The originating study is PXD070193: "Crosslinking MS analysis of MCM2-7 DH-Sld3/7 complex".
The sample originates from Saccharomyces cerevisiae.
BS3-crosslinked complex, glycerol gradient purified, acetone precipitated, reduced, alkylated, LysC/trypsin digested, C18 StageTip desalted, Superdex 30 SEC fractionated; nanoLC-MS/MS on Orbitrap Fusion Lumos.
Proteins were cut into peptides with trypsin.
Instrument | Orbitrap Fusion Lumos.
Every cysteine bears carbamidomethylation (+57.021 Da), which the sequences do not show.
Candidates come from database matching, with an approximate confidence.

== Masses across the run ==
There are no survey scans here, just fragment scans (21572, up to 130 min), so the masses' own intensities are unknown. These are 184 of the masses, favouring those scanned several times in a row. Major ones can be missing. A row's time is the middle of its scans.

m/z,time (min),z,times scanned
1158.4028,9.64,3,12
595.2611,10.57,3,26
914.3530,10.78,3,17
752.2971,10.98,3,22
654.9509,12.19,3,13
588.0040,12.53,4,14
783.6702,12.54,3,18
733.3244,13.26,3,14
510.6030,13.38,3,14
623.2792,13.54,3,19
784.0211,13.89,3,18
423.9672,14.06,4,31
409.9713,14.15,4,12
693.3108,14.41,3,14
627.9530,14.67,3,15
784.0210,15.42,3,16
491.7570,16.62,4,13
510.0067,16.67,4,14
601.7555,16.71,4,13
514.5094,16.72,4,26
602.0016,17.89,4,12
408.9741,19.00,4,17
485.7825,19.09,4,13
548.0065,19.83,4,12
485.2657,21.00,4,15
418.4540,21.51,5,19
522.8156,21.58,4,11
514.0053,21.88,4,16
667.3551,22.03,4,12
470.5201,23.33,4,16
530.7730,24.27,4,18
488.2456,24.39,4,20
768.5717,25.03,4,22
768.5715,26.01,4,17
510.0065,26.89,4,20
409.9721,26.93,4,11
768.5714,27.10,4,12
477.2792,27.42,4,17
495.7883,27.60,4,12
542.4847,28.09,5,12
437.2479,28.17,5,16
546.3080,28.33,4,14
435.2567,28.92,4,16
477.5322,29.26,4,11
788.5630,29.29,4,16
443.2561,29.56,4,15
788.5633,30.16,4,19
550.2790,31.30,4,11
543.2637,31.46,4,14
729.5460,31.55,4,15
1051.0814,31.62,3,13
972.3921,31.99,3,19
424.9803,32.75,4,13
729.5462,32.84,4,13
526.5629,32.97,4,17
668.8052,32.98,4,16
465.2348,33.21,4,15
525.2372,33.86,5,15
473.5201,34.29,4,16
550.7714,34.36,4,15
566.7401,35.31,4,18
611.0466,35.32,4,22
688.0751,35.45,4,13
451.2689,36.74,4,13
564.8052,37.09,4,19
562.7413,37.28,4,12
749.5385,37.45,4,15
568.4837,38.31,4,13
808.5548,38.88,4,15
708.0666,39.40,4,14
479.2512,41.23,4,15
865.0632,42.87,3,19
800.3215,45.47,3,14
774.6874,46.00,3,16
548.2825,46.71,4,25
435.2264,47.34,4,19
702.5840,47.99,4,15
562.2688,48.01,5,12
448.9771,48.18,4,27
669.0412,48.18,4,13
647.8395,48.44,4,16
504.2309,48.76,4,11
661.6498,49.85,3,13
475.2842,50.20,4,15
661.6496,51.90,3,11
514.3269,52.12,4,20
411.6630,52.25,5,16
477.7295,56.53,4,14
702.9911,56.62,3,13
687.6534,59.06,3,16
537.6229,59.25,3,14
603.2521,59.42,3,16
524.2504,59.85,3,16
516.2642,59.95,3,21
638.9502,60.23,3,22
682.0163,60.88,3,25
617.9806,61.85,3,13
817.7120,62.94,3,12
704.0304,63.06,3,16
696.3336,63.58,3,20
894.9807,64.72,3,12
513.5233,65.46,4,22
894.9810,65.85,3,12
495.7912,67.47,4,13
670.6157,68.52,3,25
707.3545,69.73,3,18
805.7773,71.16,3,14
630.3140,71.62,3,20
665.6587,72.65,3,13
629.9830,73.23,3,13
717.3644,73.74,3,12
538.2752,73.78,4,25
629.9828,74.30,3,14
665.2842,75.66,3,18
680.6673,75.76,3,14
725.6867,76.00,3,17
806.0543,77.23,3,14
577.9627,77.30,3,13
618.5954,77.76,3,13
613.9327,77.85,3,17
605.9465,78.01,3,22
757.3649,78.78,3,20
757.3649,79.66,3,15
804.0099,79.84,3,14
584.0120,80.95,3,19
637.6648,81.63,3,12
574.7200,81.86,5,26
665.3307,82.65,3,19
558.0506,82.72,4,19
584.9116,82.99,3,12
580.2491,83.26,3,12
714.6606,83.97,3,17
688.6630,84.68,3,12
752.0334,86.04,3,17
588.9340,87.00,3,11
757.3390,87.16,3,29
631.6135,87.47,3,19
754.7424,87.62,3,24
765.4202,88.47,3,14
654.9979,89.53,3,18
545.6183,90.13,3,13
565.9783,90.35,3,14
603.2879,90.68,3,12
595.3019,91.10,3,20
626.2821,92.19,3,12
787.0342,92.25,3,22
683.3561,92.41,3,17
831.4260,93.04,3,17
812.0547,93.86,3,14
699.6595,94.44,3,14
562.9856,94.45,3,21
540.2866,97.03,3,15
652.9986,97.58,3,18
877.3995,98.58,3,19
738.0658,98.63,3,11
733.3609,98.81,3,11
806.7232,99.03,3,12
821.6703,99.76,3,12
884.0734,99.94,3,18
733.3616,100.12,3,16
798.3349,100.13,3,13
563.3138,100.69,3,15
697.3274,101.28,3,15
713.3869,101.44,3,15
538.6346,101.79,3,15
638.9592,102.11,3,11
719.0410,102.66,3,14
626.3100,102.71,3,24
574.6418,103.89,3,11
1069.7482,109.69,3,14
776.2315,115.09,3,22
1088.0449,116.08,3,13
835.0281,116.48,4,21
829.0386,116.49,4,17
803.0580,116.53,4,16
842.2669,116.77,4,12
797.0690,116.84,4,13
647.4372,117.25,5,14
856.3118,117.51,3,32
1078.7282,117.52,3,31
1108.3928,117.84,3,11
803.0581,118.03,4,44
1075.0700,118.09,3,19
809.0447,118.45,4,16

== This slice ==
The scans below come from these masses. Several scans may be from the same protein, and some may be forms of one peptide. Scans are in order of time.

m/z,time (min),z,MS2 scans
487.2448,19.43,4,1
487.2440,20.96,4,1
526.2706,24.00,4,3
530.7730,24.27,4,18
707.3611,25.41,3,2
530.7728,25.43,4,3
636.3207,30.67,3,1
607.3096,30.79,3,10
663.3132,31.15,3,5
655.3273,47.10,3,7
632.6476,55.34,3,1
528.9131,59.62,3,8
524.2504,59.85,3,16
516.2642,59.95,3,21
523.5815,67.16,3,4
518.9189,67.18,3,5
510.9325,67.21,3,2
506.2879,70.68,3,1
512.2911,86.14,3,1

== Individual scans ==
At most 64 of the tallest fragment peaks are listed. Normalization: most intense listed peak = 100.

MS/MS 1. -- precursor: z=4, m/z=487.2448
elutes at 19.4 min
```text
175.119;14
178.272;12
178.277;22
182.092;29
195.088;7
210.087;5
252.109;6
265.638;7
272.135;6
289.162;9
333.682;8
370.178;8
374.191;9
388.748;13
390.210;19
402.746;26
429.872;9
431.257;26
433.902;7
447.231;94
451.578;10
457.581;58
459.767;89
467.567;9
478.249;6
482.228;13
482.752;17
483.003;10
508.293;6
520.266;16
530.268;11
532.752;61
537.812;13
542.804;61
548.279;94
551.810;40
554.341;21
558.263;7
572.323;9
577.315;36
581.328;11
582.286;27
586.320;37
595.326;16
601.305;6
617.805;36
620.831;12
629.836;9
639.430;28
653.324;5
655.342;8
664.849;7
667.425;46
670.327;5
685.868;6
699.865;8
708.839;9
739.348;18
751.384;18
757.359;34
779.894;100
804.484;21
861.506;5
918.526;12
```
Putative peptide: GSSGVGLT[Dehydrated]AAVTTDRETGER
How sure: strong
Identified fragments:
```text
175.119;14 y1
178.272;12 n/a
178.277;22 n/a
182.092;29 n/a
195.088;7 n/a
210.087;5 n/a
252.109;6 n/a
265.638;7 n/a
272.135;6 n/a
289.162;9 n/a
333.682;8 n/a
370.178;8 n/a
374.191;9 y6^2
388.748;13 n/a
390.210;19 n/a
402.746;26 n/a
429.872;9 n/a
431.257;26 n/a
433.902;7 n/a
447.231;94 n/a
451.578;10 n/a
457.581;58 n/a
459.767;89 n/a
467.567;9 n/a
478.249;6 n/a
482.228;13 y8^2
482.752;17 n/a
483.003;10 n/a
508.293;6 n/a
520.266;16 y15^3
530.268;11 n/a
532.752;61 y9^2
537.812;13 n/a
542.804;61 n/a
548.279;94 n/a
551.810;40 n/a
554.341;21 n/a
558.263;7 n/a
572.323;9 n/a
577.315;36 n/a
581.328;11 n/a
582.286;27 y10^2
586.320;37 n/a
595.326;16 n/a
601.305;6 y18^3
617.805;36 y11^2
620.831;12 n/a
629.836;9 n/a
639.430;28 n/a
653.324;5 y12^2
655.342;8 n/a
664.849;7 n/a
667.425;46 n/a
670.327;5 n/a
685.868;6 n/a
699.865;8 n/a
708.839;9 n/a
739.348;18 n/a
751.384;18 y14^2
757.359;34 n/a
779.894;100 y15^2
804.484;21 n/a
861.506;5 n/a
918.526;12 n/a
```

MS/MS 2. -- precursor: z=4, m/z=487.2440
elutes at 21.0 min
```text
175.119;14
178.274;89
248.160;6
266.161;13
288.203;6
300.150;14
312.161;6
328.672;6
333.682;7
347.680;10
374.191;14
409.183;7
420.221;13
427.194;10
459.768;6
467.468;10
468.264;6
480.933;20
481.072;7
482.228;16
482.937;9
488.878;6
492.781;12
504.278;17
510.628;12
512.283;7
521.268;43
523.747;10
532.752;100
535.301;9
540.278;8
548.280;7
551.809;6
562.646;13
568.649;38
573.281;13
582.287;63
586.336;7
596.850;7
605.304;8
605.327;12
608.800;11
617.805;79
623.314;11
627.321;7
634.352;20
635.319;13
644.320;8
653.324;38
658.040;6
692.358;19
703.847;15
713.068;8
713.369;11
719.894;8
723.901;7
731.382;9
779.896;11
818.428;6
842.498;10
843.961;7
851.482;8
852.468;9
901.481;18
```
Putative peptide: GS[Dehydrated]SGVGLTAAVTTDRETGER
How sure: very weak
Close rivals: GSS[Dehydrated]GVGLTAAVTTDRETGER - very weak
Same sequence; the site is what is uncertain.
Identified fragments under the best match:
```text
175.119;14 y1
178.274;89 n/a
248.160;6 n/a
266.161;13 n/a
288.203;6 n/a
300.150;14 n/a
312.161;6 n/a
328.672;6 n/a
333.682;7 n/a
347.680;10 n/a
374.191;14 y6^2
409.183;7 b6-H2O
420.221;13 n/a
427.194;10 b6
459.768;6 n/a
467.468;10 n/a
468.264;6 n/a
480.933;20 n/a
481.072;7 n/a
482.228;16 y8^2
482.937;9 n/a
488.878;6 n/a
492.781;12 n/a
504.278;17 n/a
510.628;12 n/a
512.283;7 a7
521.268;43 n/a
523.747;10 y9-H2O^2
532.752;100 y9^2
535.301;9 n/a
540.278;8 b7
548.280;7 n/a
551.809;6 n/a
562.646;13 n/a
568.649;38 n/a
573.281;13 y10-H2O^2
582.287;63 y10^2
586.336;7 n/a
596.850;7 n/a
605.304;8 n/a
605.327;12 n/a
608.800;11 y11-H2O^2
617.805;79 y11^2
623.314;11 b8-H2O
627.321;7 n/a
634.352;20 n/a
635.319;13 n/a
644.320;8 y12-H2O^2
653.324;38 y12^2
658.040;6 n/a
692.358;19 n/a
703.847;15 y13^2
713.068;8 n/a
713.369;11 n/a
719.894;8 n/a
723.901;7 n/a
731.382;9 n/a
779.896;11 y15-H2O^2
818.428;6 n/a
842.498;10 n/a
843.961;7 n/a
851.482;8 n/a
852.468;9 n/a
901.481;18 n/a
```

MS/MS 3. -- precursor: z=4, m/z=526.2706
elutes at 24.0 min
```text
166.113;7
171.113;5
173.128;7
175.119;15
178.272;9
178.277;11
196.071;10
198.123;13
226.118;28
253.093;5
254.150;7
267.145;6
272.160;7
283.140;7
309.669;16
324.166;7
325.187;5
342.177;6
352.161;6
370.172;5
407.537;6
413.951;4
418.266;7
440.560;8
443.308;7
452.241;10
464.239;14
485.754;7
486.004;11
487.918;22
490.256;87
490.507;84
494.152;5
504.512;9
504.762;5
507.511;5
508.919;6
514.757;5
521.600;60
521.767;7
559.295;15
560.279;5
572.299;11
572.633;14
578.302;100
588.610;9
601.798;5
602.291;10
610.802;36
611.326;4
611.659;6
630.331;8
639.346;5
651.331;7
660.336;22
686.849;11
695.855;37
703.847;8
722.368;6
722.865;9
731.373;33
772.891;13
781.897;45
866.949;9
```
Putative peptide: GS[Dehydrated]SGVGLTAAVTTDRETGERR
How sure: weak
Close rivals: GSS[Dehydrated]GVGLTAAVTTDRETGERR - weak
Same sequence; the site is what is uncertain.
Identified fragments under the best match:
```text
166.113;7 y2^2
171.113;5 internal GL
173.128;7 n/a
175.119;15 y1
178.272;9 n/a
178.277;11 n/a
196.071;10 b3-H2O
198.123;13 n/a
226.118;28 n/a
253.093;5 b4-H2O
254.150;7 internal GLT-H2O
267.145;6 n/a
272.160;7 internal GLT
283.140;7 n/a
309.669;16 y5^2
324.166;7 n/a
325.187;5 n/a
342.177;6 a5
352.161;6 b5-H2O
370.172;5 b5
407.537;6 y10^3
413.951;4 n/a
418.266;7 n/a
440.560;8 y11^3
443.308;7 n/a
452.241;10 y7^2
464.239;14 y12^3
485.754;7 n/a
486.004;11 n/a
487.918;22 y13^3
490.256;87 n/a
490.507;84 n/a
494.152;5 n/a
504.512;9 n/a
504.762;5 n/a
507.511;5 n/a
508.919;6 n/a
514.757;5 n/a
521.600;60 y14^3
521.767;7 precursor-H2O^4
559.295;15 y15^3
560.279;5 y9^2
572.299;11 n/a
572.633;14 n/a
578.302;100 y16^3
588.610;9 n/a
601.798;5 y10-H2O^2
602.291;10 y10-NH3^2
610.802;36 y10^2
611.326;4 y17^3
611.659;6 y17^3 iso1
630.331;8 y18^3
639.346;5 n/a
651.331;7 y11-H2O^2
660.336;22 y11^2
686.849;11 y12-H2O^2
695.855;37 y12^2
703.847;8 n/a
722.368;6 y13-H2O^2
722.865;9 y13-NH3^2
731.373;33 y13^2
772.891;13 y14-H2O^2
781.897;45 y14^2
866.949;9 y16^2
```

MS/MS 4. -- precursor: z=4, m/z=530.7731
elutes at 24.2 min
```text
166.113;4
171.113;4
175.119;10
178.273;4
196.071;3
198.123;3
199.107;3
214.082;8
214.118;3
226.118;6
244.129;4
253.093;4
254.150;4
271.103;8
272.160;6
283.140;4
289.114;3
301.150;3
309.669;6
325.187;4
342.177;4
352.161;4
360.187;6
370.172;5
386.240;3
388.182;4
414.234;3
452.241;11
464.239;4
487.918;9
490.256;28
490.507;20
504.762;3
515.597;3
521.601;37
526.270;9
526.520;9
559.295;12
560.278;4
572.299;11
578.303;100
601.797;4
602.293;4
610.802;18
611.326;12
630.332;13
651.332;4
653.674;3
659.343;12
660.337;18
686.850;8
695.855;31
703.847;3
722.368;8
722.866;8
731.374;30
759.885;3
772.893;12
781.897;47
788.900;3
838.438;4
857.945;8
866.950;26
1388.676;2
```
Against scan 1, the neutral mass is about 174.11 Da heavier. Recurring here: scan 1's y1. Moved by the same mass, divided by the ion's charge: that scan's y14^2 to 838.44 (y15^2 here), y15^2 to 866.95 (y16^2 here), y15^3 to 578.30 (y16^3 here).
Putative peptide: GSSGVGLTAAVTTDRETGERR
How sure: very strong
Identified fragments:
```text
166.113;4 y2^2
171.113;4 internal GL
175.119;10 y1
178.273;4 n/a
196.071;3 n/a
198.123;3 n/a
199.107;3 n/a
214.082;8 b3-H2O
214.118;3 internal GVG
226.118;6 internal SGV-H2O
244.129;4 internal SGV
253.093;4 n/a
254.150;4 internal GLT-H2O
271.103;8 b4-H2O
272.160;6 internal GLT
283.140;4 n/a
289.114;3 b4
301.150;3 internal SGVG
309.669;6 y5^2
325.187;4 n/a
342.177;4 n/a
352.161;4 n/a
360.187;6 a5
370.172;5 b5-H2O
386.240;3 n/a
388.182;4 b5
414.234;3 n/a
452.241;11 y7^2
464.239;4 y12^3
487.918;9 y13^3
490.256;28 n/a
490.507;20 n/a
504.762;3 n/a
515.597;3 n/a
521.601;37 y14^3
526.270;9 precursor-H2O^4
526.520;9 precursor-NH3^4
559.295;12 y15^3
560.278;4 y9^2
572.299;11 n/a
578.303;100 y16^3
601.797;4 y10-H2O^2
602.293;4 y10-NH3^2
610.802;18 y10^2
611.326;12 y17^3
630.332;13 y18^3
651.332;4 y11-H2O^2
653.674;3 n/a
659.343;12 n/a
660.337;18 y11^2
686.850;8 y12-H2O^2
695.855;31 y12^2
703.847;3 n/a
722.368;8 y13-H2O^2
722.866;8 y13-NH3^2
731.374;30 y13^2
759.885;3 n/a
772.893;12 y14-H2O^2
781.897;47 y14^2
788.900;3 n/a
838.438;4 y15^2
857.945;8 y16-H2O^2
866.950;26 y16^2
1388.676;2 n/a
```

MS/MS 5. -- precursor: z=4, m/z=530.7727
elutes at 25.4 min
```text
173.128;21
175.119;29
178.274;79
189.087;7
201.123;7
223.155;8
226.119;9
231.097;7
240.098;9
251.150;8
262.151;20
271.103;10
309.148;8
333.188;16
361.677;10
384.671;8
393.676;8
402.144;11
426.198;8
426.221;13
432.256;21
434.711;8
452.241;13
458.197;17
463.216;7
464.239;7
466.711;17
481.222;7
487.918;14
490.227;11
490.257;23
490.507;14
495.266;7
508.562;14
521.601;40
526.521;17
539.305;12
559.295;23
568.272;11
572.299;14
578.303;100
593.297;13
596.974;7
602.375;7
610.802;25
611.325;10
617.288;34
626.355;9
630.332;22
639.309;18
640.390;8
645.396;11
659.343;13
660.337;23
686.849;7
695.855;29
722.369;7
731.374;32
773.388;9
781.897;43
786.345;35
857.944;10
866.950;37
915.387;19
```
The same precursor as scan 4. Shared peaks include scan 4's y13^3, y14^2, y14^3, y15^3, y16^2, y16^3, y17^3 and y18^3.
Putative peptide: GSSGVGLTAAVTTDRETGERR
How sure: very strong
Identified fragments:
```text
173.128;21 internal VT-CO
175.119;29 y1
178.274;79 n/a
189.087;7 n/a
201.123;7 internal VT
223.155;8 n/a
226.119;9 n/a
231.097;7 internal ET
240.098;9 n/a
251.150;8 n/a
262.151;20 n/a
271.103;10 b4-H2O
309.148;8 n/a
333.188;16 n/a
361.677;10 n/a
384.671;8 n/a
393.676;8 n/a
402.144;11 n/a
426.198;8 n/a
426.221;13 n/a
432.256;21 n/a
434.711;8 n/a
452.241;13 y7^2
458.197;17 n/a
463.216;7 n/a
464.239;7 y12^3
466.711;17 n/a
481.222;7 n/a
487.918;14 y13^3
490.227;11 n/a
490.257;23 n/a
490.507;14 n/a
495.266;7 n/a
508.562;14 n/a
521.601;40 y14^3
526.521;17 precursor-NH3^4
539.305;12 n/a
559.295;23 y15^3
568.272;11 n/a
572.299;14 n/a
578.303;100 y16^3
593.297;13 n/a
596.974;7 n/a
602.375;7 n/a
610.802;25 y10^2
611.325;10 y17^3
617.288;34 n/a
626.355;9 n/a
630.332;22 y18^3
639.309;18 n/a
640.390;8 n/a
645.396;11 n/a
659.343;13 n/a
660.337;23 y11^2
686.849;7 y12-H2O^2
695.855;29 y12^2
722.369;7 y13-H2O^2
731.374;32 y13^2
773.388;9 y14-NH3^2
781.897;43 y14^2
786.345;35 n/a
857.944;10 y16-H2O^2
866.950;37 y16^2
915.387;19 n/a
```

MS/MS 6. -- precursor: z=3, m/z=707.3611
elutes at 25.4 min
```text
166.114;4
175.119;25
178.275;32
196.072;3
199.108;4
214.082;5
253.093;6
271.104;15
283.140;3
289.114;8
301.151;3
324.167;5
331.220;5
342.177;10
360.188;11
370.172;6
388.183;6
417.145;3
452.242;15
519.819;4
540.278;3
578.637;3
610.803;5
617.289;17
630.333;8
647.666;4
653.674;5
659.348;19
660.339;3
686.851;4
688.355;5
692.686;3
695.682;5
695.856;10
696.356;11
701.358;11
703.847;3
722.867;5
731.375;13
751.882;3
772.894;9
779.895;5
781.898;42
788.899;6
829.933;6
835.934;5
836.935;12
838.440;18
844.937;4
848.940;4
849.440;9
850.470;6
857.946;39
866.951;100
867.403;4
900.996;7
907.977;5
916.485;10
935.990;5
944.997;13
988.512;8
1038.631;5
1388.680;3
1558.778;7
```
The same neutral mass as scan 5, at another charge and at about the same time. Shared peaks include scan 5's y7^2, y10^2, y11^2, y12^2, y13^2, y14^2, y16^2 and y18^3.
Putative peptide: GSSGVGLTAAVTTDRETGERR
How sure: very strong
Identified fragments:
```text
166.114;4 y2^2
175.119;25 y1
178.275;32 n/a
196.072;3 n/a
199.108;4 n/a
214.082;5 b3-H2O
253.093;6 n/a
271.104;15 b4-H2O
283.140;3 n/a
289.114;8 b4
301.151;3 internal SGVG
324.167;5 n/a
331.220;5 y2
342.177;10 n/a
360.188;11 a5
370.172;6 b5-H2O
388.183;6 b5
417.145;3 n/a
452.242;15 y7^2
519.819;4 n/a
540.278;3 b7-H2O
578.637;3 n/a
610.803;5 y10^2
617.289;17 n/a
630.333;8 y18^3
647.666;4 n/a
653.674;5 n/a
659.348;19 y19^3
660.339;3 y11^2
686.851;4 y12-H2O^2
688.355;5 y20^3
692.686;3 n/a
695.682;5 n/a
695.856;10 y12^2
696.356;11 y12^2 iso1
701.358;11 precursor-H2O^3
703.847;3 n/a
722.867;5 y13-NH3^2
731.375;13 y13^2
751.882;3 b16^2
772.894;9 y14-H2O^2
779.895;5 n/a
781.898;42 y14^2
788.899;6 n/a
829.933;6 y15-NH3^2
835.934;5 n/a
836.935;12 n/a
838.440;18 y15^2
844.937;4 n/a
848.940;4 n/a
849.440;9 n/a
850.470;6 n/a
857.946;39 y16-H2O^2
866.951;100 y16^2
867.403;4 n/a
900.996;7 n/a
907.977;5 y17-NH3^2
916.485;10 y17^2
935.990;5 y18-H2O^2
944.997;13 y18^2
988.512;8 y19^2
1038.631;5 n/a
1388.680;3 n/a
1558.778;7 n/a
```

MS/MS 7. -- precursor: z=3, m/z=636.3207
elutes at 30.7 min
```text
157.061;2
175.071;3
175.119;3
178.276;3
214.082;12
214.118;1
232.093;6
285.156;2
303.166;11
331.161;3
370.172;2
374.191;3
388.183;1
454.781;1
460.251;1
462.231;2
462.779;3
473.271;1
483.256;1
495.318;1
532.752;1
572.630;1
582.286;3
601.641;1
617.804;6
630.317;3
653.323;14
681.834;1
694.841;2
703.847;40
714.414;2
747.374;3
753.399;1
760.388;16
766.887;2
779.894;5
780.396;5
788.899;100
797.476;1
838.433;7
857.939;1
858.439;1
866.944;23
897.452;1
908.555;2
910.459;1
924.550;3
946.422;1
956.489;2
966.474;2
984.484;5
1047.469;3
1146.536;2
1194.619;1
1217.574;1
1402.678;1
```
Relative to scan 6, this peptide measures about 213.12 Da lighter. Shared peaks include scan 6's y1. Shifted by that mass, divided by the ion's charge: that scan's y16^2 to 760.39 (y14^2 here), y18^2 to 838.43 (y16^2 here).
Putative peptide: SSGVGLTAAVTTDRETGER
How sure: very strong
Identified fragments:
```text
157.061;2 b2-H2O
175.071;3 b2
175.119;3 y1
178.276;3 n/a
214.082;12 b3-H2O
214.118;1 internal GVG
232.093;6 b3
285.156;2 n/a
303.166;11 a4
331.161;3 b4
370.172;2 b5-H2O
374.191;3 y6^2
388.183;1 b5
454.781;1 n/a
460.251;1 n/a
462.231;2 y4
462.779;3 n/a
473.271;1 n/a
483.256;1 b6-H2O
495.318;1 n/a
532.752;1 y9^2
572.630;1 n/a
582.286;3 y10^2
601.641;1 n/a
617.804;6 y11^2
630.317;3 precursor-H2O^3
653.323;14 y12^2
681.834;1 n/a
694.841;2 y13-H2O^2
703.847;40 y13^2
714.414;2 n/a
747.374;3 y6
753.399;1 n/a
760.388;16 y14^2
766.887;2 n/a
779.894;5 y15-H2O^2
780.396;5 y15-H2O^2 iso1
788.899;100 y15^2
797.476;1 n/a
838.433;7 y16^2
857.939;1 y17-H2O^2
858.439;1 y17-NH3^2
866.944;23 y17^2
897.452;1 n/a
908.555;2 n/a
910.459;1 y18^2
924.550;3 n/a
946.422;1 y8-NH3
956.489;2 n/a
966.474;2 n/a
984.484;5 n/a
1047.469;3 y9-NH3
1146.536;2 y10-NH3
1194.619;1 n/a
1217.574;1 y11-NH3
1402.678;1 n/a
```

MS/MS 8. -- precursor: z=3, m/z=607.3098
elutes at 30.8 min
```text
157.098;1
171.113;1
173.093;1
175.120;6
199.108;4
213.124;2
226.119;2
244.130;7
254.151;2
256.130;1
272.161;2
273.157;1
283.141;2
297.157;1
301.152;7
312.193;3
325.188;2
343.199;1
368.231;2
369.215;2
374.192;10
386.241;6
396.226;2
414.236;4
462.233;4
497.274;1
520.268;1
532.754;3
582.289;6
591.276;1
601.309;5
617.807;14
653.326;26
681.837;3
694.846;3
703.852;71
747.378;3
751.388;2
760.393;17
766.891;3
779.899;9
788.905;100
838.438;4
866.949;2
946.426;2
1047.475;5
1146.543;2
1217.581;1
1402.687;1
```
Compared with scan 7, the neutral mass is about 87.03 Da lighter. Shared peaks include that scan's y10^2, y11^2, y12^2, y13^2, y14^2, y15^2, y16^2 and y17^2. Shifted by that mass: scan 7's b4 to 244.13 (b3 here), b5 to 301.15 (b4 here).
Putative peptide: SGVGLTAAVTTDRETGER
How sure: very strong
Identified fragments:
```text
157.098;1 internal GV
171.113;1 internal GL
173.093;1 internal TA
175.120;6 y1
199.108;4 n/a
213.124;2 n/a
226.119;2 b3-H2O
244.130;7 b3
254.151;2 internal GLT-H2O
256.130;1 n/a
272.161;2 internal GLT
273.157;1 a4
283.141;2 b4-H2O
297.157;1 n/a
301.152;7 b4
312.193;3 n/a
325.188;2 n/a
343.199;1 internal GLTA
368.231;2 n/a
369.215;2 n/a
374.192;10 y6^2
386.241;6 a5
396.226;2 b5-H2O
414.236;4 b5
462.233;4 y4
497.274;1 b6-H2O
520.268;1 n/a
532.754;3 y9^2
582.289;6 y10^2
591.276;1 y5
601.309;5 precursor-H2O^3
617.807;14 y11^2
653.326;26 y12^2
681.837;3 n/a
694.846;3 y13-H2O^2
703.852;71 y13^2
747.378;3 y6
751.388;2 y14-H2O^2
760.393;17 y14^2
766.891;3 n/a
779.899;9 y15-H2O^2
788.905;100 y15^2
838.438;4 y16^2
866.949;2 y17^2
946.426;2 y8-NH3
1047.475;5 y9-NH3
1146.543;2 y10-NH3
1217.581;1 y11-NH3
1402.687;1 n/a
```

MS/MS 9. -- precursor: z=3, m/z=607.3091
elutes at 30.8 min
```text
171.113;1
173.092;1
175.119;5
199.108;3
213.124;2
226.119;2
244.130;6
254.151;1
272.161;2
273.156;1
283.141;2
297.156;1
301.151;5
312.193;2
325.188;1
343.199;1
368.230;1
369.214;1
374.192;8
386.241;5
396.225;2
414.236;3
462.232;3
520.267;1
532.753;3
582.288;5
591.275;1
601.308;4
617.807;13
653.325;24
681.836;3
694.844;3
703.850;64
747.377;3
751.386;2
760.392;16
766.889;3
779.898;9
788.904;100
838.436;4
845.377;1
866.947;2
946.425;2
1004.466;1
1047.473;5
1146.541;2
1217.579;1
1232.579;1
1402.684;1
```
The same precursor as scan 8 and at about the same time. The peaks in common include scan 8's y10^2, y11^2, y12^2, y13^2, y14^2, y15^2, y16^2 and y17^2.
Putative peptide: SGVGLTAAVTTDRETGER
How sure: very strong
Identified fragments:
```text
171.113;1 internal GL
173.092;1 internal TA
175.119;5 y1
199.108;3 n/a
213.124;2 n/a
226.119;2 b3-H2O
244.130;6 b3
254.151;1 internal GLT-H2O
272.161;2 internal GLT
273.156;1 a4
283.141;2 b4-H2O
297.156;1 n/a
301.151;5 b4
312.193;2 n/a
325.188;1 n/a
343.199;1 internal GLTA
368.230;1 n/a
369.214;1 n/a
374.192;8 y6^2
386.241;5 a5
396.225;2 b5-H2O
414.236;3 b5
462.232;3 y4
520.267;1 n/a
532.753;3 y9^2
582.288;5 y10^2
591.275;1 y5
601.308;4 precursor-H2O^3
617.807;13 y11^2
653.325;24 y12^2
681.836;3 n/a
694.844;3 y13-H2O^2
703.850;64 y13^2
747.377;3 y6
751.386;2 y14-H2O^2
760.392;16 y14^2
766.889;3 n/a
779.898;9 y15-H2O^2
788.904;100 y15^2
838.436;4 y16^2
845.377;1 y7-NH3
866.947;2 y17^2
946.425;2 y8-NH3
1004.466;1 n/a
1047.473;5 y9-NH3
1146.541;2 y10-NH3
1217.579;1 y11-NH3
1232.579;1 n/a
1402.684;1 n/a
```

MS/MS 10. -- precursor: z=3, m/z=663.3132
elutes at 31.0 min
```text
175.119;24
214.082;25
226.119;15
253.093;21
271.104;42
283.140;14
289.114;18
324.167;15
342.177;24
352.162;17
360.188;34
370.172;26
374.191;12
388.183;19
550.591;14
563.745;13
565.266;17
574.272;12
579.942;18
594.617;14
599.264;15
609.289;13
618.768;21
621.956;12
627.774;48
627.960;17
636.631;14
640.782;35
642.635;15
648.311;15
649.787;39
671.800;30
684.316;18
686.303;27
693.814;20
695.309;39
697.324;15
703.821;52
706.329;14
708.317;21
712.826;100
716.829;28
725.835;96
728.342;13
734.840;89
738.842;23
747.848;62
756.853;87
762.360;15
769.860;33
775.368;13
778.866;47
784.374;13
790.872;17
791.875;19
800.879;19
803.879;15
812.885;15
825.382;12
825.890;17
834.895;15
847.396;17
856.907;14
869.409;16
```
Putative peptide: GSSGVGLTAAVTTDRETGER plus an aluminium ion in place of three protons (+23.958 Da), site not determined
How sure: weak
Identified fragments:
```text
175.119;24 y1
214.082;25 b3-H2O
226.119;15 n/a
253.093;21 n/a
271.104;42 b4-H2O
283.140;14 n/a
289.114;18 b4
324.167;15 n/a
342.177;24 n/a
352.162;17 n/a
360.188;34 a5
370.172;26 b5-H2O
374.191;12 y6^2
388.183;19 b5
550.591;14 n/a
563.745;13 n/a
565.266;17 n/a
574.272;12 n/a
579.942;18 n/a
594.617;14 n/a
599.264;15 n/a
609.289;13 n/a
618.768;21 n/a
621.956;12 n/a
627.774;48 n/a
627.960;17 n/a
636.631;14 n/a
640.782;35 n/a
642.635;15 n/a
648.311;15 n/a
649.787;39 n/a
671.800;30 n/a
684.316;18 n/a
686.303;27 n/a
693.814;20 n/a
695.309;39 n/a
697.324;15 n/a
703.821;52 n/a
706.329;14 n/a
708.317;21 n/a
712.826;100 n/a
716.829;28 n/a
725.835;96 n/a
728.342;13 n/a
734.840;89 n/a
738.842;23 n/a
747.848;62 n/a
756.853;87 n/a
762.360;15 n/a
769.860;33 n/a
775.368;13 n/a
778.866;47 n/a
784.374;13 n/a
790.872;17 n/a
791.875;19 y15-H2O^2
800.879;19 y15^2
803.879;15 n/a
812.885;15 n/a
825.382;12 n/a
825.890;17 n/a
834.895;15 n/a
847.396;17 n/a
856.907;14 n/a
869.409;16 n/a
```

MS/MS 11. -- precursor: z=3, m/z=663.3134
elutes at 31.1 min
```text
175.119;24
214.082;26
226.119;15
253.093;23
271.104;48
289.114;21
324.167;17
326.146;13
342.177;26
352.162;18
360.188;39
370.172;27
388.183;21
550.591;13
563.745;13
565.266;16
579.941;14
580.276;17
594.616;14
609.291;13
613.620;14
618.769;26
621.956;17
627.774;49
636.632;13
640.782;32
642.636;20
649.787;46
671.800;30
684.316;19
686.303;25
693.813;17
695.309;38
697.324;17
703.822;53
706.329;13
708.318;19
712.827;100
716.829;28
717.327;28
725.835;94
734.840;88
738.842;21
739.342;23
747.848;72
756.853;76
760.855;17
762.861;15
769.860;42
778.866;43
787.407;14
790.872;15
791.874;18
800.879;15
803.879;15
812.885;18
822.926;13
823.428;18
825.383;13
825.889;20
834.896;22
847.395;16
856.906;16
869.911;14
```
Putative peptide: GSSGVGLTAAVTTDRETGER and an aluminium ion in place of three protons (+23.958 Da), position not fixed by the fragments
How sure: weak
Identified fragments:
```text
175.119;24 y1
214.082;26 b3-H2O
226.119;15 n/a
253.093;23 n/a
271.104;48 b4-H2O
289.114;21 b4
324.167;17 n/a
326.146;13 n/a
342.177;26 n/a
352.162;18 n/a
360.188;39 a5
370.172;27 b5-H2O
388.183;21 b5
550.591;13 n/a
563.745;13 n/a
565.266;16 n/a
579.941;14 n/a
580.276;17 n/a
594.616;14 n/a
609.291;13 n/a
613.620;14 n/a
618.769;26 n/a
621.956;17 n/a
627.774;49 n/a
636.632;13 n/a
640.782;32 n/a
642.636;20 n/a
649.787;46 n/a
671.800;30 n/a
684.316;19 n/a
686.303;25 n/a
693.813;17 n/a
695.309;38 n/a
697.324;17 n/a
703.822;53 n/a
706.329;13 n/a
708.318;19 n/a
712.827;100 n/a
716.829;28 n/a
717.327;28 n/a
725.835;94 n/a
734.840;88 n/a
738.842;21 n/a
739.342;23 n/a
747.848;72 n/a
756.853;76 n/a
760.855;17 n/a
762.861;15 n/a
769.860;42 n/a
778.866;43 n/a
787.407;14 n/a
790.872;15 n/a
791.874;18 y15-H2O^2
800.879;15 y15^2
803.879;15 n/a
812.885;18 n/a
822.926;13 n/a
823.428;18 n/a
825.383;13 n/a
825.889;20 n/a
834.896;22 n/a
847.395;16 n/a
856.906;16 n/a
869.911;14 y17-H2O^2
```

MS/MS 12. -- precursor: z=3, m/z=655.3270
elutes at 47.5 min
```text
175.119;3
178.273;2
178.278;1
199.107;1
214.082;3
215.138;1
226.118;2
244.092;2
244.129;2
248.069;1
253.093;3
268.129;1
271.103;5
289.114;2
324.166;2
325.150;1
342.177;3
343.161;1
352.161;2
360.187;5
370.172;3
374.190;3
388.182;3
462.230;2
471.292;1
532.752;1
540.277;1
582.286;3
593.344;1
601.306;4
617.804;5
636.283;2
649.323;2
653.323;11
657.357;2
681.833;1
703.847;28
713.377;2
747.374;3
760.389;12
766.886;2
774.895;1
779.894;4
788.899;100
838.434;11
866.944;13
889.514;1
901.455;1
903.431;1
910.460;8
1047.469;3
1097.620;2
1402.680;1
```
Against scan 1, the neutral mass is about 18.01 Da heavier. Recurring here: scan 1's y1, y6^2, y9^2, y10^2, y11^2 and y12^2. Moved by the same mass, divided by the ion's charge: scan 1's y14^2 to 760.39, y15^2 to 788.90.
Putative peptide: GSSGVGLTAAVTTDRETGER
How sure: very strong
Identified fragments:
```text
175.119;3 y1
178.273;2 n/a
178.278;1 n/a
199.107;1 n/a
214.082;3 b3-H2O
215.138;1 internal LT
226.118;2 internal SGV-H2O
244.092;2 n/a
244.129;2 internal SGV
248.069;1 n/a
253.093;3 n/a
268.129;1 n/a
271.103;5 b4-H2O
289.114;2 b4
324.166;2 n/a
325.150;1 n/a
342.177;3 n/a
343.161;1 n/a
352.161;2 n/a
360.187;5 a5
370.172;3 b5-H2O
374.190;3 y6^2
388.182;3 b5
462.230;2 y4
471.292;1 n/a
532.752;1 y9^2
540.277;1 b7-H2O
582.286;3 y10^2
593.344;1 n/a
601.306;4 n/a
617.804;5 y11^2
636.283;2 n/a
649.323;2 precursor-H2O^3
653.323;11 y12^2
657.357;2 n/a
681.833;1 n/a
703.847;28 y13^2
713.377;2 n/a
747.374;3 y6
760.389;12 y14^2
766.886;2 n/a
774.895;1 n/a
779.894;4 y15-H2O^2
788.899;100 y15^2
838.434;11 y16^2
866.944;13 y17^2
889.514;1 n/a
901.455;1 y18-H2O^2
903.431;1 n/a
910.460;8 y18^2
1047.469;3 y9-NH3
1097.620;2 n/a
1402.680;1 n/a
```

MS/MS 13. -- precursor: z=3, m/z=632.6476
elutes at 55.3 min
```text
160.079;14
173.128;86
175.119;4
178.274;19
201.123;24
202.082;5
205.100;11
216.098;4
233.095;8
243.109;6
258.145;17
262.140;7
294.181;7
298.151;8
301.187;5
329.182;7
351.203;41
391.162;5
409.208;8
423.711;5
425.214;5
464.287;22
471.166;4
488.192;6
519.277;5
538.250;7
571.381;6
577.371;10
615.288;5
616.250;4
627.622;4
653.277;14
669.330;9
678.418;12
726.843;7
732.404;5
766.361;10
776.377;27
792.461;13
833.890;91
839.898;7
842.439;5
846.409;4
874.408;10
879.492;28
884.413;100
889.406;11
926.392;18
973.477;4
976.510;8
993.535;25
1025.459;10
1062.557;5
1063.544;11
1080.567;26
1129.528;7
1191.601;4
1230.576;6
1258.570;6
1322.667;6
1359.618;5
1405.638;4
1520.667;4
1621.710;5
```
Putative peptide: SLGAGGMNQSNSNTLIGFK
How sure: very strong
Identified fragments:
```text
160.079;14 n/a
173.128;86 a2
175.119;4 n/a
178.274;19 n/a
201.123;24 b2
202.082;5 internal SN
205.100;11 n/a
216.098;4 internal QS
233.095;8 n/a
243.109;6 internal NQ
258.145;17 b3
262.140;7 n/a
294.181;7 y2
298.151;8 n/a
301.187;5 a4
329.182;7 b4
351.203;41 y3
391.162;5 n/a
409.208;8 n/a
423.711;5 n/a
425.214;5 b6-H2O
464.287;22 y4
471.166;4 n/a
488.192;6 n/a
519.277;5 n/a
538.250;7 n/a
571.381;6 n/a
577.371;10 y5
615.288;5 n/a
616.250;4 n/a
627.622;4 n/a
653.277;14 n/a
669.330;9 n/a
678.418;12 y6
726.843;7 n/a
732.404;5 n/a
766.361;10 n/a
776.377;27 n/a
792.461;13 y7
833.890;91 n/a
839.898;7 y17-NH3^2
842.439;5 n/a
846.409;4 n/a
874.408;10 n/a
879.492;28 y8
884.413;100 n/a
889.406;11 n/a
926.392;18 n/a
973.477;4 n/a
976.510;8 y9-NH3
993.535;25 y9
1025.459;10 n/a
1062.557;5 y10-H2O
1063.544;11 y10-NH3
1080.567;26 y10
1129.528;7 n/a
1191.601;4 y11-NH3
1230.576;6 n/a
1258.570;6 n/a
1322.667;6 y12
1359.618;5 n/a
1405.638;4 n/a
1520.667;4 n/a
1621.710;5 n/a
```

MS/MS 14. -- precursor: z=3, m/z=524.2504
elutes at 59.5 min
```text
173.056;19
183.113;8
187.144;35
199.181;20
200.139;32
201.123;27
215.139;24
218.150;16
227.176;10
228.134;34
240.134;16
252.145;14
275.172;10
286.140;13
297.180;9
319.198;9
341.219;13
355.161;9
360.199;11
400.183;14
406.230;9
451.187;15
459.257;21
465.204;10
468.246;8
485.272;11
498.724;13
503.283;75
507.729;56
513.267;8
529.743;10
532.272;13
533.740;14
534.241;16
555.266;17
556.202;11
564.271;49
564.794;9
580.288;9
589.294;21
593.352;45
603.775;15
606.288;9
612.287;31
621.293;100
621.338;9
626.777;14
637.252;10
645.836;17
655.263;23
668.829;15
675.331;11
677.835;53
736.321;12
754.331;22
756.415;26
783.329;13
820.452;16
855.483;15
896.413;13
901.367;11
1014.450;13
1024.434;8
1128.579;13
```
Putative peptide: unassigned

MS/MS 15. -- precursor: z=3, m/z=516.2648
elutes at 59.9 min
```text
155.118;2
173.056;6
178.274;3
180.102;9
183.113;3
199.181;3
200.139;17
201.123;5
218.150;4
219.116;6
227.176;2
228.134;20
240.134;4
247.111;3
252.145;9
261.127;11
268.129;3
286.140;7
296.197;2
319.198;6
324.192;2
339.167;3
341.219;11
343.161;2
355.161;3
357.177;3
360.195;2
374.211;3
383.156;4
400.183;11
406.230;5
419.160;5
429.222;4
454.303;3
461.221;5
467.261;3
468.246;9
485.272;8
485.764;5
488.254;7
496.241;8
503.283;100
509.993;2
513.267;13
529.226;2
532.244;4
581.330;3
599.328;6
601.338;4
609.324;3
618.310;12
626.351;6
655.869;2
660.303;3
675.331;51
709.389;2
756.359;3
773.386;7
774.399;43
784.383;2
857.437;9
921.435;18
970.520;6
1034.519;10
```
Putative peptide: GDINILM[Oxidation]VGDPSTAK
How sure: very strong
Identified fragments:
```text
155.118;2 n/a
173.056;6 b2
178.274;3 n/a
180.102;9 n/a
183.113;3 n/a
199.181;3 internal IL-CO
200.139;17 y2-H2O
201.123;5 y2-NH3
218.150;4 y2
219.116;6 internal M[Oxidation]V-CO
227.176;2 internal IL
228.134;20 internal IN
240.134;4 n/a
247.111;3 internal M[Oxidation]V
252.145;9 y5^2
261.127;11 internal LM[Oxidation]
268.129;3 b3-H2O
286.140;7 b3
296.197;2 n/a
319.198;6 y3
324.192;2 n/a
339.167;3 n/a
341.219;11 internal INI
343.161;2 internal DIN
355.161;3 n/a
357.177;3 internal PSTA
360.195;2 internal LM[Oxidation]V
374.211;3 internal ILM[Oxidation]
383.156;4 b4-NH3
400.183;11 b4
406.230;5 y4
419.160;5 internal M[Oxidation]VGD
429.222;4 y9-CH4SO^2
454.303;3 internal INIL
461.221;5 y9^2
467.261;3 n/a
468.246;9 n/a
485.272;8 y5-H2O
485.764;5 n/a
488.254;7 internal NILM[Oxidation]
496.241;8 b5-NH3
503.283;100 y5
509.993;2 n/a
513.267;13 b5
529.226;2 n/a
532.244;4 n/a
581.330;3 n/a
599.328;6 n/a
601.338;4 n/a
609.324;3 b6-NH3
618.310;12 y6
626.351;6 b6
655.869;2 n/a
660.303;3 n/a
675.331;51 y7
709.389;2 b7-CH4SO
756.359;3 b7-NH3
773.386;7 b7
774.399;43 y8
784.383;2 n/a
857.437;9 y9-CH4SO
921.435;18 y9
970.520;6 y10-CH4SO
1034.519;10 y10
```

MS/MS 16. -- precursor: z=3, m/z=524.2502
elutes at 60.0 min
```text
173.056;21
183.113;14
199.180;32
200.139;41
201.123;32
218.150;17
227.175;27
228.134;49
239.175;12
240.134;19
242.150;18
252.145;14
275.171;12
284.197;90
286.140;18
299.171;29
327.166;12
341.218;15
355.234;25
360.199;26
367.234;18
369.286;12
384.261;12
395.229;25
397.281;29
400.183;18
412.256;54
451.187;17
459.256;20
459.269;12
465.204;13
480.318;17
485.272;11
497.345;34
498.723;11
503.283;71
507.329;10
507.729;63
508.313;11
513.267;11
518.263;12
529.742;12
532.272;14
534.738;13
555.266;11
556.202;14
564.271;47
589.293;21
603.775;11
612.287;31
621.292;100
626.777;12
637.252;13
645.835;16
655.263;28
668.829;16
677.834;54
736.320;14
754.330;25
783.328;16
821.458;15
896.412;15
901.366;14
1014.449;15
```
Putative peptide: GDINILM[Oxidation]VGDPSTAK + an aluminium ion in place of three protons (+23.958 Da) (site open)
How sure: weak
Identified fragments:
```text
173.056;21 b2
183.113;14 n/a
199.180;32 n/a
200.139;41 y2-H2O
201.123;32 y2-NH3
218.150;17 y2
227.175;27 n/a
228.134;49 n/a
239.175;12 n/a
240.134;19 n/a
242.150;18 n/a
252.145;14 y5^2
275.171;12 n/a
284.197;90 n/a
286.140;18 b3
299.171;29 n/a
327.166;12 n/a
341.218;15 n/a
355.234;25 n/a
360.199;26 n/a
367.234;18 n/a
369.286;12 n/a
384.261;12 n/a
395.229;25 n/a
397.281;29 n/a
400.183;18 b4
412.256;54 n/a
451.187;17 n/a
459.256;20 n/a
459.269;12 n/a
465.204;13 n/a
480.318;17 n/a
485.272;11 y5-H2O
497.345;34 n/a
498.723;11 n/a
503.283;71 y5
507.329;10 n/a
507.729;63 n/a
508.313;11 n/a
513.267;11 b5
518.263;12 n/a
529.742;12 y10^2
532.272;14 n/a
534.738;13 n/a
555.266;11 n/a
556.202;14 n/a
564.271;47 n/a
589.293;21 n/a
603.775;11 n/a
612.287;31 n/a
621.292;100 n/a
626.777;12 n/a
637.252;13 n/a
645.835;16 n/a
655.263;28 n/a
668.829;16 n/a
677.834;54 n/a
736.320;14 n/a
754.330;25 n/a
783.328;16 n/a
821.458;15 n/a
896.412;15 n/a
901.366;14 n/a
1014.449;15 n/a
```

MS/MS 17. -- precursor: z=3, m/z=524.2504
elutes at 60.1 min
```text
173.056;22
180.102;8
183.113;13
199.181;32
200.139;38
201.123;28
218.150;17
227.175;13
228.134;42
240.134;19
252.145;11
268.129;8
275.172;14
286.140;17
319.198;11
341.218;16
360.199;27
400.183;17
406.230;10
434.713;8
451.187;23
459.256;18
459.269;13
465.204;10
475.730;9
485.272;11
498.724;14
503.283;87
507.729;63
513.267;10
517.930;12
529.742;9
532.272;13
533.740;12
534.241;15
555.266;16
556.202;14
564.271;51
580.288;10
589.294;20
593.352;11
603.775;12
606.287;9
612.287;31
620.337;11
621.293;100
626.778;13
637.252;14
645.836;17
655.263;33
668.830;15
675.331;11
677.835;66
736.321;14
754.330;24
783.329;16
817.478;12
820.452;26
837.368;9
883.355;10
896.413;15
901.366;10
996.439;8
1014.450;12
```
Putative peptide: unidentified

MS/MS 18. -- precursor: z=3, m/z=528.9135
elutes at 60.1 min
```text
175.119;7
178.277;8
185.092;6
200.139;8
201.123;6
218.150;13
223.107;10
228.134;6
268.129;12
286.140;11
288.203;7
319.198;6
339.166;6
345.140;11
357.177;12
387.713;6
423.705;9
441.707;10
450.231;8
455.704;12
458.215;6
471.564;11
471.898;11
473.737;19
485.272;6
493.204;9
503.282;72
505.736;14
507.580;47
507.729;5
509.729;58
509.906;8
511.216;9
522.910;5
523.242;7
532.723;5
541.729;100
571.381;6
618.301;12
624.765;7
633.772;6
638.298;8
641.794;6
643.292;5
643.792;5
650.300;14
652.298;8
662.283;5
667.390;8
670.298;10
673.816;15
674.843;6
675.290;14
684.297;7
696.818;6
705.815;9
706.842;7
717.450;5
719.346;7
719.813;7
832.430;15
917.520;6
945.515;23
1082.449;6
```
Putative peptide: GDINILM[Oxidation]VGDPSTAK + a calcium ion in place of two protons (+37.947 Da) (site open)
How sure: weak
Identified fragments:
```text
175.119;7 n/a
178.277;8 n/a
185.092;6 n/a
200.139;8 y2-H2O
201.123;6 y2-NH3
218.150;13 y2
223.107;10 n/a
228.134;6 n/a
268.129;12 b3-H2O
286.140;11 b3
288.203;7 n/a
319.198;6 y3
339.166;6 n/a
345.140;11 n/a
357.177;12 internal PSTA
387.713;6 n/a
423.705;9 n/a
441.707;10 n/a
450.231;8 n/a
455.704;12 n/a
458.215;6 n/a
471.564;11 y13^3
471.898;11 y13^3 iso1
473.737;19 n/a
485.272;6 y5-H2O
493.204;9 n/a
503.282;72 y5
505.736;14 n/a
507.580;47 precursor-CH4SO^3
507.729;5 n/a
509.729;58 n/a
509.906;8 y14^3
511.216;9 n/a
522.910;5 precursor-H2O^3
523.242;7 precursor-NH3^3
532.723;5 n/a
541.729;100 n/a
571.381;6 n/a
618.301;12 y12-CH4SO^2
624.765;7 n/a
633.772;6 n/a
638.298;8 n/a
641.794;6 n/a
643.292;5 n/a
643.792;5 n/a
650.300;14 y12^2
652.298;8 n/a
662.283;5 n/a
667.390;8 n/a
670.298;10 n/a
673.816;15 n/a
674.843;6 y13-CH4SO^2
675.290;14 n/a
684.297;7 n/a
696.818;6 n/a
705.815;9 n/a
706.842;7 y13^2
717.450;5 n/a
719.346;7 n/a
719.813;7 n/a
832.430;15 n/a
917.520;6 n/a
945.515;23 n/a
1082.449;6 b10
```

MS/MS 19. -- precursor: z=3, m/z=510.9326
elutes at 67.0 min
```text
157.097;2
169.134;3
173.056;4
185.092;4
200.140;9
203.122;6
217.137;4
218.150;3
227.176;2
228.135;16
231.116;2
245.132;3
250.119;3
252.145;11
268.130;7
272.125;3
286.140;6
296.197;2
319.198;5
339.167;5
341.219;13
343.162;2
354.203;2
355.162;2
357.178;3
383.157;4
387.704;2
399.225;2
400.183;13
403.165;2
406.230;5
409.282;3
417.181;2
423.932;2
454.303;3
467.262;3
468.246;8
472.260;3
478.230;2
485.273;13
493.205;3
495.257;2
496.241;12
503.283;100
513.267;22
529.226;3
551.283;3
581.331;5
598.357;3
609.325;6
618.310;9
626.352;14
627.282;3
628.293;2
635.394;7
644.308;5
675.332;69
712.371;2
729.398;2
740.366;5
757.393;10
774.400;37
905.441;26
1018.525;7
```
Relative to scan 15, the neutral mass is about 16.00 Da lighter. The peaks in common include scan 15's y2, y3, y4, y5, y5^2, y6, y7 and y8. Shifted by that mass: that scan's b7 to 757.39, y9 to 905.44, y10 to 1018.53.
Putative peptide: GDINILMVGDPSTAK
How sure: very strong
Identified fragments:
```text
157.097;2 internal VG
169.134;3 n/a
173.056;4 b2
185.092;4 internal PS
200.140;9 y2-H2O
203.122;6 internal MV-CO
217.137;4 internal LM-CO
218.150;3 y2
227.176;2 internal IL
228.135;16 internal IN
231.116;2 internal MV
245.132;3 internal LM
250.119;3 n/a
252.145;11 y5^2
268.130;7 b3-H2O
272.125;3 internal VGD
286.140;6 b3
296.197;2 n/a
319.198;5 y3
339.167;5 n/a
341.219;13 internal INI
343.162;2 internal DIN
354.203;2 n/a
355.162;2 n/a
357.178;3 internal PSTA
383.157;4 b4-NH3
387.704;2 y8^2
399.225;2 n/a
400.183;13 b4
403.165;2 internal MVGD
406.230;5 y4
409.282;3 n/a
417.181;2 n/a
423.932;2 n/a
454.303;3 internal INIL
467.262;3 n/a
468.246;8 n/a
472.260;3 internal NILM
478.230;2 n/a
485.273;13 y5-H2O
493.205;3 n/a
495.257;2 b5-H2O
496.241;12 b5-NH3
503.283;100 y5
513.267;22 b5
529.226;3 n/a
551.283;3 n/a
581.331;5 n/a
598.357;3 a6
609.325;6 b6-NH3
618.310;9 y6
626.352;14 b6
627.282;3 n/a
628.293;2 n/a
635.394;7 n/a
644.308;5 n/a
675.332;69 y7
712.371;2 n/a
729.398;2 a7
740.366;5 b7-NH3
757.393;10 b7
774.400;37 y8
905.441;26 y9
1018.525;7 y10
```

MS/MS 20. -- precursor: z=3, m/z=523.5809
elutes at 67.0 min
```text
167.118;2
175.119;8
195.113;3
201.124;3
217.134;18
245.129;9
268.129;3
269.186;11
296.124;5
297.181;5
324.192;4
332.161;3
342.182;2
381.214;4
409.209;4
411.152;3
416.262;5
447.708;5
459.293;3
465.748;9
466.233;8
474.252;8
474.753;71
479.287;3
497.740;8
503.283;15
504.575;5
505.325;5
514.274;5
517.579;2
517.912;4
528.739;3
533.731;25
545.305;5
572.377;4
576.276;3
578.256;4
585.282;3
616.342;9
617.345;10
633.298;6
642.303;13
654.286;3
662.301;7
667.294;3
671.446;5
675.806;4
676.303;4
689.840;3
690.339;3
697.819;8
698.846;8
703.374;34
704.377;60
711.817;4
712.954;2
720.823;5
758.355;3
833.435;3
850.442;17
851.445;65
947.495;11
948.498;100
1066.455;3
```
Putative peptide: GDINILMVGDPSTAK + a calcium ion in place of two protons (+37.947 Da) (site open)
How sure: very weak
Identified fragments:
```text
167.118;2 n/a
175.119;8 n/a
195.113;3 n/a
201.124;3 y2-NH3
217.134;18 n/a
245.129;9 n/a
268.129;3 b3-H2O
269.186;11 n/a
296.124;5 n/a
297.181;5 n/a
324.192;4 n/a
332.161;3 n/a
342.182;2 n/a
381.214;4 n/a
409.209;4 n/a
411.152;3 n/a
416.262;5 n/a
447.708;5 n/a
459.293;3 n/a
465.748;9 n/a
466.233;8 y13^3
474.252;8 n/a
474.753;71 n/a
479.287;3 n/a
497.740;8 n/a
503.283;15 y5
504.575;5 y14^3
505.325;5 n/a
514.274;5 n/a
517.579;2 precursor-H2O^3
517.912;4 precursor-NH3^3
528.739;3 y10^2
533.731;25 n/a
545.305;5 n/a
572.377;4 n/a
576.276;3 y11-H2O^2
578.256;4 n/a
585.282;3 y11^2
616.342;9 n/a
617.345;10 n/a
633.298;6 y12-H2O^2
642.303;13 y12^2
654.286;3 n/a
662.301;7 n/a
667.294;3 n/a
671.446;5 n/a
675.806;4 n/a
676.303;4 n/a
689.840;3 y13-H2O^2
690.339;3 y13-NH3^2
697.819;8 n/a
698.846;8 y13^2
703.374;34 n/a
704.377;60 n/a
711.817;4 n/a
712.954;2 n/a
720.823;5 n/a
758.355;3 n/a
833.435;3 n/a
850.442;17 n/a
851.445;65 n/a
947.495;11 n/a
948.498;100 n/a
1066.455;3 b10
```

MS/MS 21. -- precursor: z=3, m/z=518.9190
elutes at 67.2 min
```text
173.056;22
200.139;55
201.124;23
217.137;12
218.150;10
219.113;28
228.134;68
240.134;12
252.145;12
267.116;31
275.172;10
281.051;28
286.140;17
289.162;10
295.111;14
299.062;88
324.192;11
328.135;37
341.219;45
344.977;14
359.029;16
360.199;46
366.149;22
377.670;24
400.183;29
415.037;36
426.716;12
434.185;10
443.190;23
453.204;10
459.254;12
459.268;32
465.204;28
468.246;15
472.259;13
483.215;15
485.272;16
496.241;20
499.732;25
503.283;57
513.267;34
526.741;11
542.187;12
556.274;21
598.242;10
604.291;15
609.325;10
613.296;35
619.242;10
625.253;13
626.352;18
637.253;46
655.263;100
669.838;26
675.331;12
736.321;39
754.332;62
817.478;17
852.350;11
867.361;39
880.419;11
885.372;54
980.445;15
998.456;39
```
Putative peptide: not identified

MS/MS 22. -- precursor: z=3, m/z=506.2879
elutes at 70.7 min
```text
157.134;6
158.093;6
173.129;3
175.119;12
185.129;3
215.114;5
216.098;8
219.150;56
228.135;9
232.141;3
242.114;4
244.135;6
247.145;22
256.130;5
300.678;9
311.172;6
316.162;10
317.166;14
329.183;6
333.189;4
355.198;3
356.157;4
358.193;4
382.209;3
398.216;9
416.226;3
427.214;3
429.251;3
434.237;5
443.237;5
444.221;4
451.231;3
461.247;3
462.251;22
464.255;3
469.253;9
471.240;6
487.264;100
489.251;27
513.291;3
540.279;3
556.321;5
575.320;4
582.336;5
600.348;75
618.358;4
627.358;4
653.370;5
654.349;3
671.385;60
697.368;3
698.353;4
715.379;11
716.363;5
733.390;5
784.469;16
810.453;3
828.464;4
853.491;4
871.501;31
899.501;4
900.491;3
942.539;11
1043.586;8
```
Putative peptide: not identified

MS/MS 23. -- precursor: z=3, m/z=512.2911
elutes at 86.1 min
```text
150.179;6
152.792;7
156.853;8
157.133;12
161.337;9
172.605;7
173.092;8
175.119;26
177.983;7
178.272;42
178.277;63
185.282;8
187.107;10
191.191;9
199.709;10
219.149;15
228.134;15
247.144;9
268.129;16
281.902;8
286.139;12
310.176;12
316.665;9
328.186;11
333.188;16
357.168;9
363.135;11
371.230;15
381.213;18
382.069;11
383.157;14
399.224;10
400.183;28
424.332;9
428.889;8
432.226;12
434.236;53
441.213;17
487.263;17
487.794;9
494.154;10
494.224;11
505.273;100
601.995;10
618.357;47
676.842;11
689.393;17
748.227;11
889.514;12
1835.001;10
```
Putative peptide: FVLNTASLAIATTGR
How sure: very strong
Identified fragments:
```text
150.179;6 n/a
152.792;7 n/a
156.853;8 n/a
157.133;12 n/a
161.337;9 n/a
172.605;7 n/a
173.092;8 n/a
175.119;26 y1
177.983;7 n/a
178.272;42 n/a
178.277;63 n/a
185.282;8 n/a
187.107;10 n/a
191.191;9 n/a
199.709;10 n/a
219.149;15 a2
228.134;15 n/a
247.144;9 b2
268.129;16 n/a
281.902;8 n/a
286.139;12 n/a
310.176;12 n/a
316.665;9 n/a
328.186;11 n/a
333.188;16 y3
357.168;9 n/a
363.135;11 n/a
371.230;15 n/a
381.213;18 n/a
382.069;11 n/a
383.157;14 n/a
399.224;10 n/a
400.183;28 n/a
424.332;9 n/a
428.889;8 n/a
432.226;12 n/a
434.236;53 y4
441.213;17 n/a
487.263;17 y5-H2O
487.794;9 n/a
494.154;10 n/a
494.224;11 n/a
505.273;100 y5
601.995;10 n/a
618.357;47 y6
676.842;11 n/a
689.393;17 y7
748.227;11 n/a
889.514;12 y9
1835.001;10 n/a
```

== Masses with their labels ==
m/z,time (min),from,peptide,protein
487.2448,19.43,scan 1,GSSGVGLT[Dehydrated]AAVTTDRETGER,MCM3
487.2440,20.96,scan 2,GS[Dehydrated]SGVGLTAAVTTDRETGER (only a guess),"MCM3, if the peptide is right"
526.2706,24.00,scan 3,GS[Dehydrated]SGVGLTAAVTTDRETGERR (site uncertain),MCM3
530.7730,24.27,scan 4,GSSGVGLTAAVTTDRETGERR,MCM3
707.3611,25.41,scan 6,GSSGVGLTAAVTTDRETGERR,MCM3
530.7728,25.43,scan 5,GSSGVGLTAAVTTDRETGERR,MCM3
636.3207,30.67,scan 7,SSGVGLTAAVTTDRETGER,MCM3
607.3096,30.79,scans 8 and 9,SGVGLTAAVTTDRETGER,MCM3
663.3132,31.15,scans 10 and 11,"GSSGVGLTAAVTTDRETGER and an aluminium ion in place of three protons (+23.958 Da), position not fixed by the fragments (only a guess)","MCM3, if the peptide is right"
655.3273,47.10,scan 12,GSSGVGLTAAVTTDRETGER,MCM3
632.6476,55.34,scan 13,SLGAGGMNQSNSNTLIGFK,MCM3
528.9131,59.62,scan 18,GDINILM[Oxidation]VGDPSTAK with a calcium ion in place of two protons (+37.947 Da) (unlocalised) (only a guess),"MCM3, if the peptide is right"
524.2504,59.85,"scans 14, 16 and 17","GDINILM[Oxidation]VGDPSTAK and an aluminium ion in place of three protons (+23.958 Da), position not fixed by the fragments (only a guess)","MCM3, if the peptide is right"
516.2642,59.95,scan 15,GDINILM[Oxidation]VGDPSTAK,MCM3
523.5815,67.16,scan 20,GDINILMVGDPSTAK with a calcium ion in place of two protons (+37.947 Da); the site is not settled (only a guess),"MCM3, if the peptide is right"
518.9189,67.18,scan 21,unknown,-
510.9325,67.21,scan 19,GDINILMVGDPSTAK,MCM3
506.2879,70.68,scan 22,unknown,-
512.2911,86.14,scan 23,FVLNTASLAIATTGR,MCM3

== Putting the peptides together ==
- Scans 1, 3, 4, 5, 6, 7, 8, 9, 12, 13, 15, 19 and 23: 7 peptides of DNA replication licensing factor MCM3 (MCM3, P24279). These scans cover residues 300-318, 401-415 and 421-456 of its 971 residues. Scans 2, 10, 11, 16, 18 and 20 may belong here too.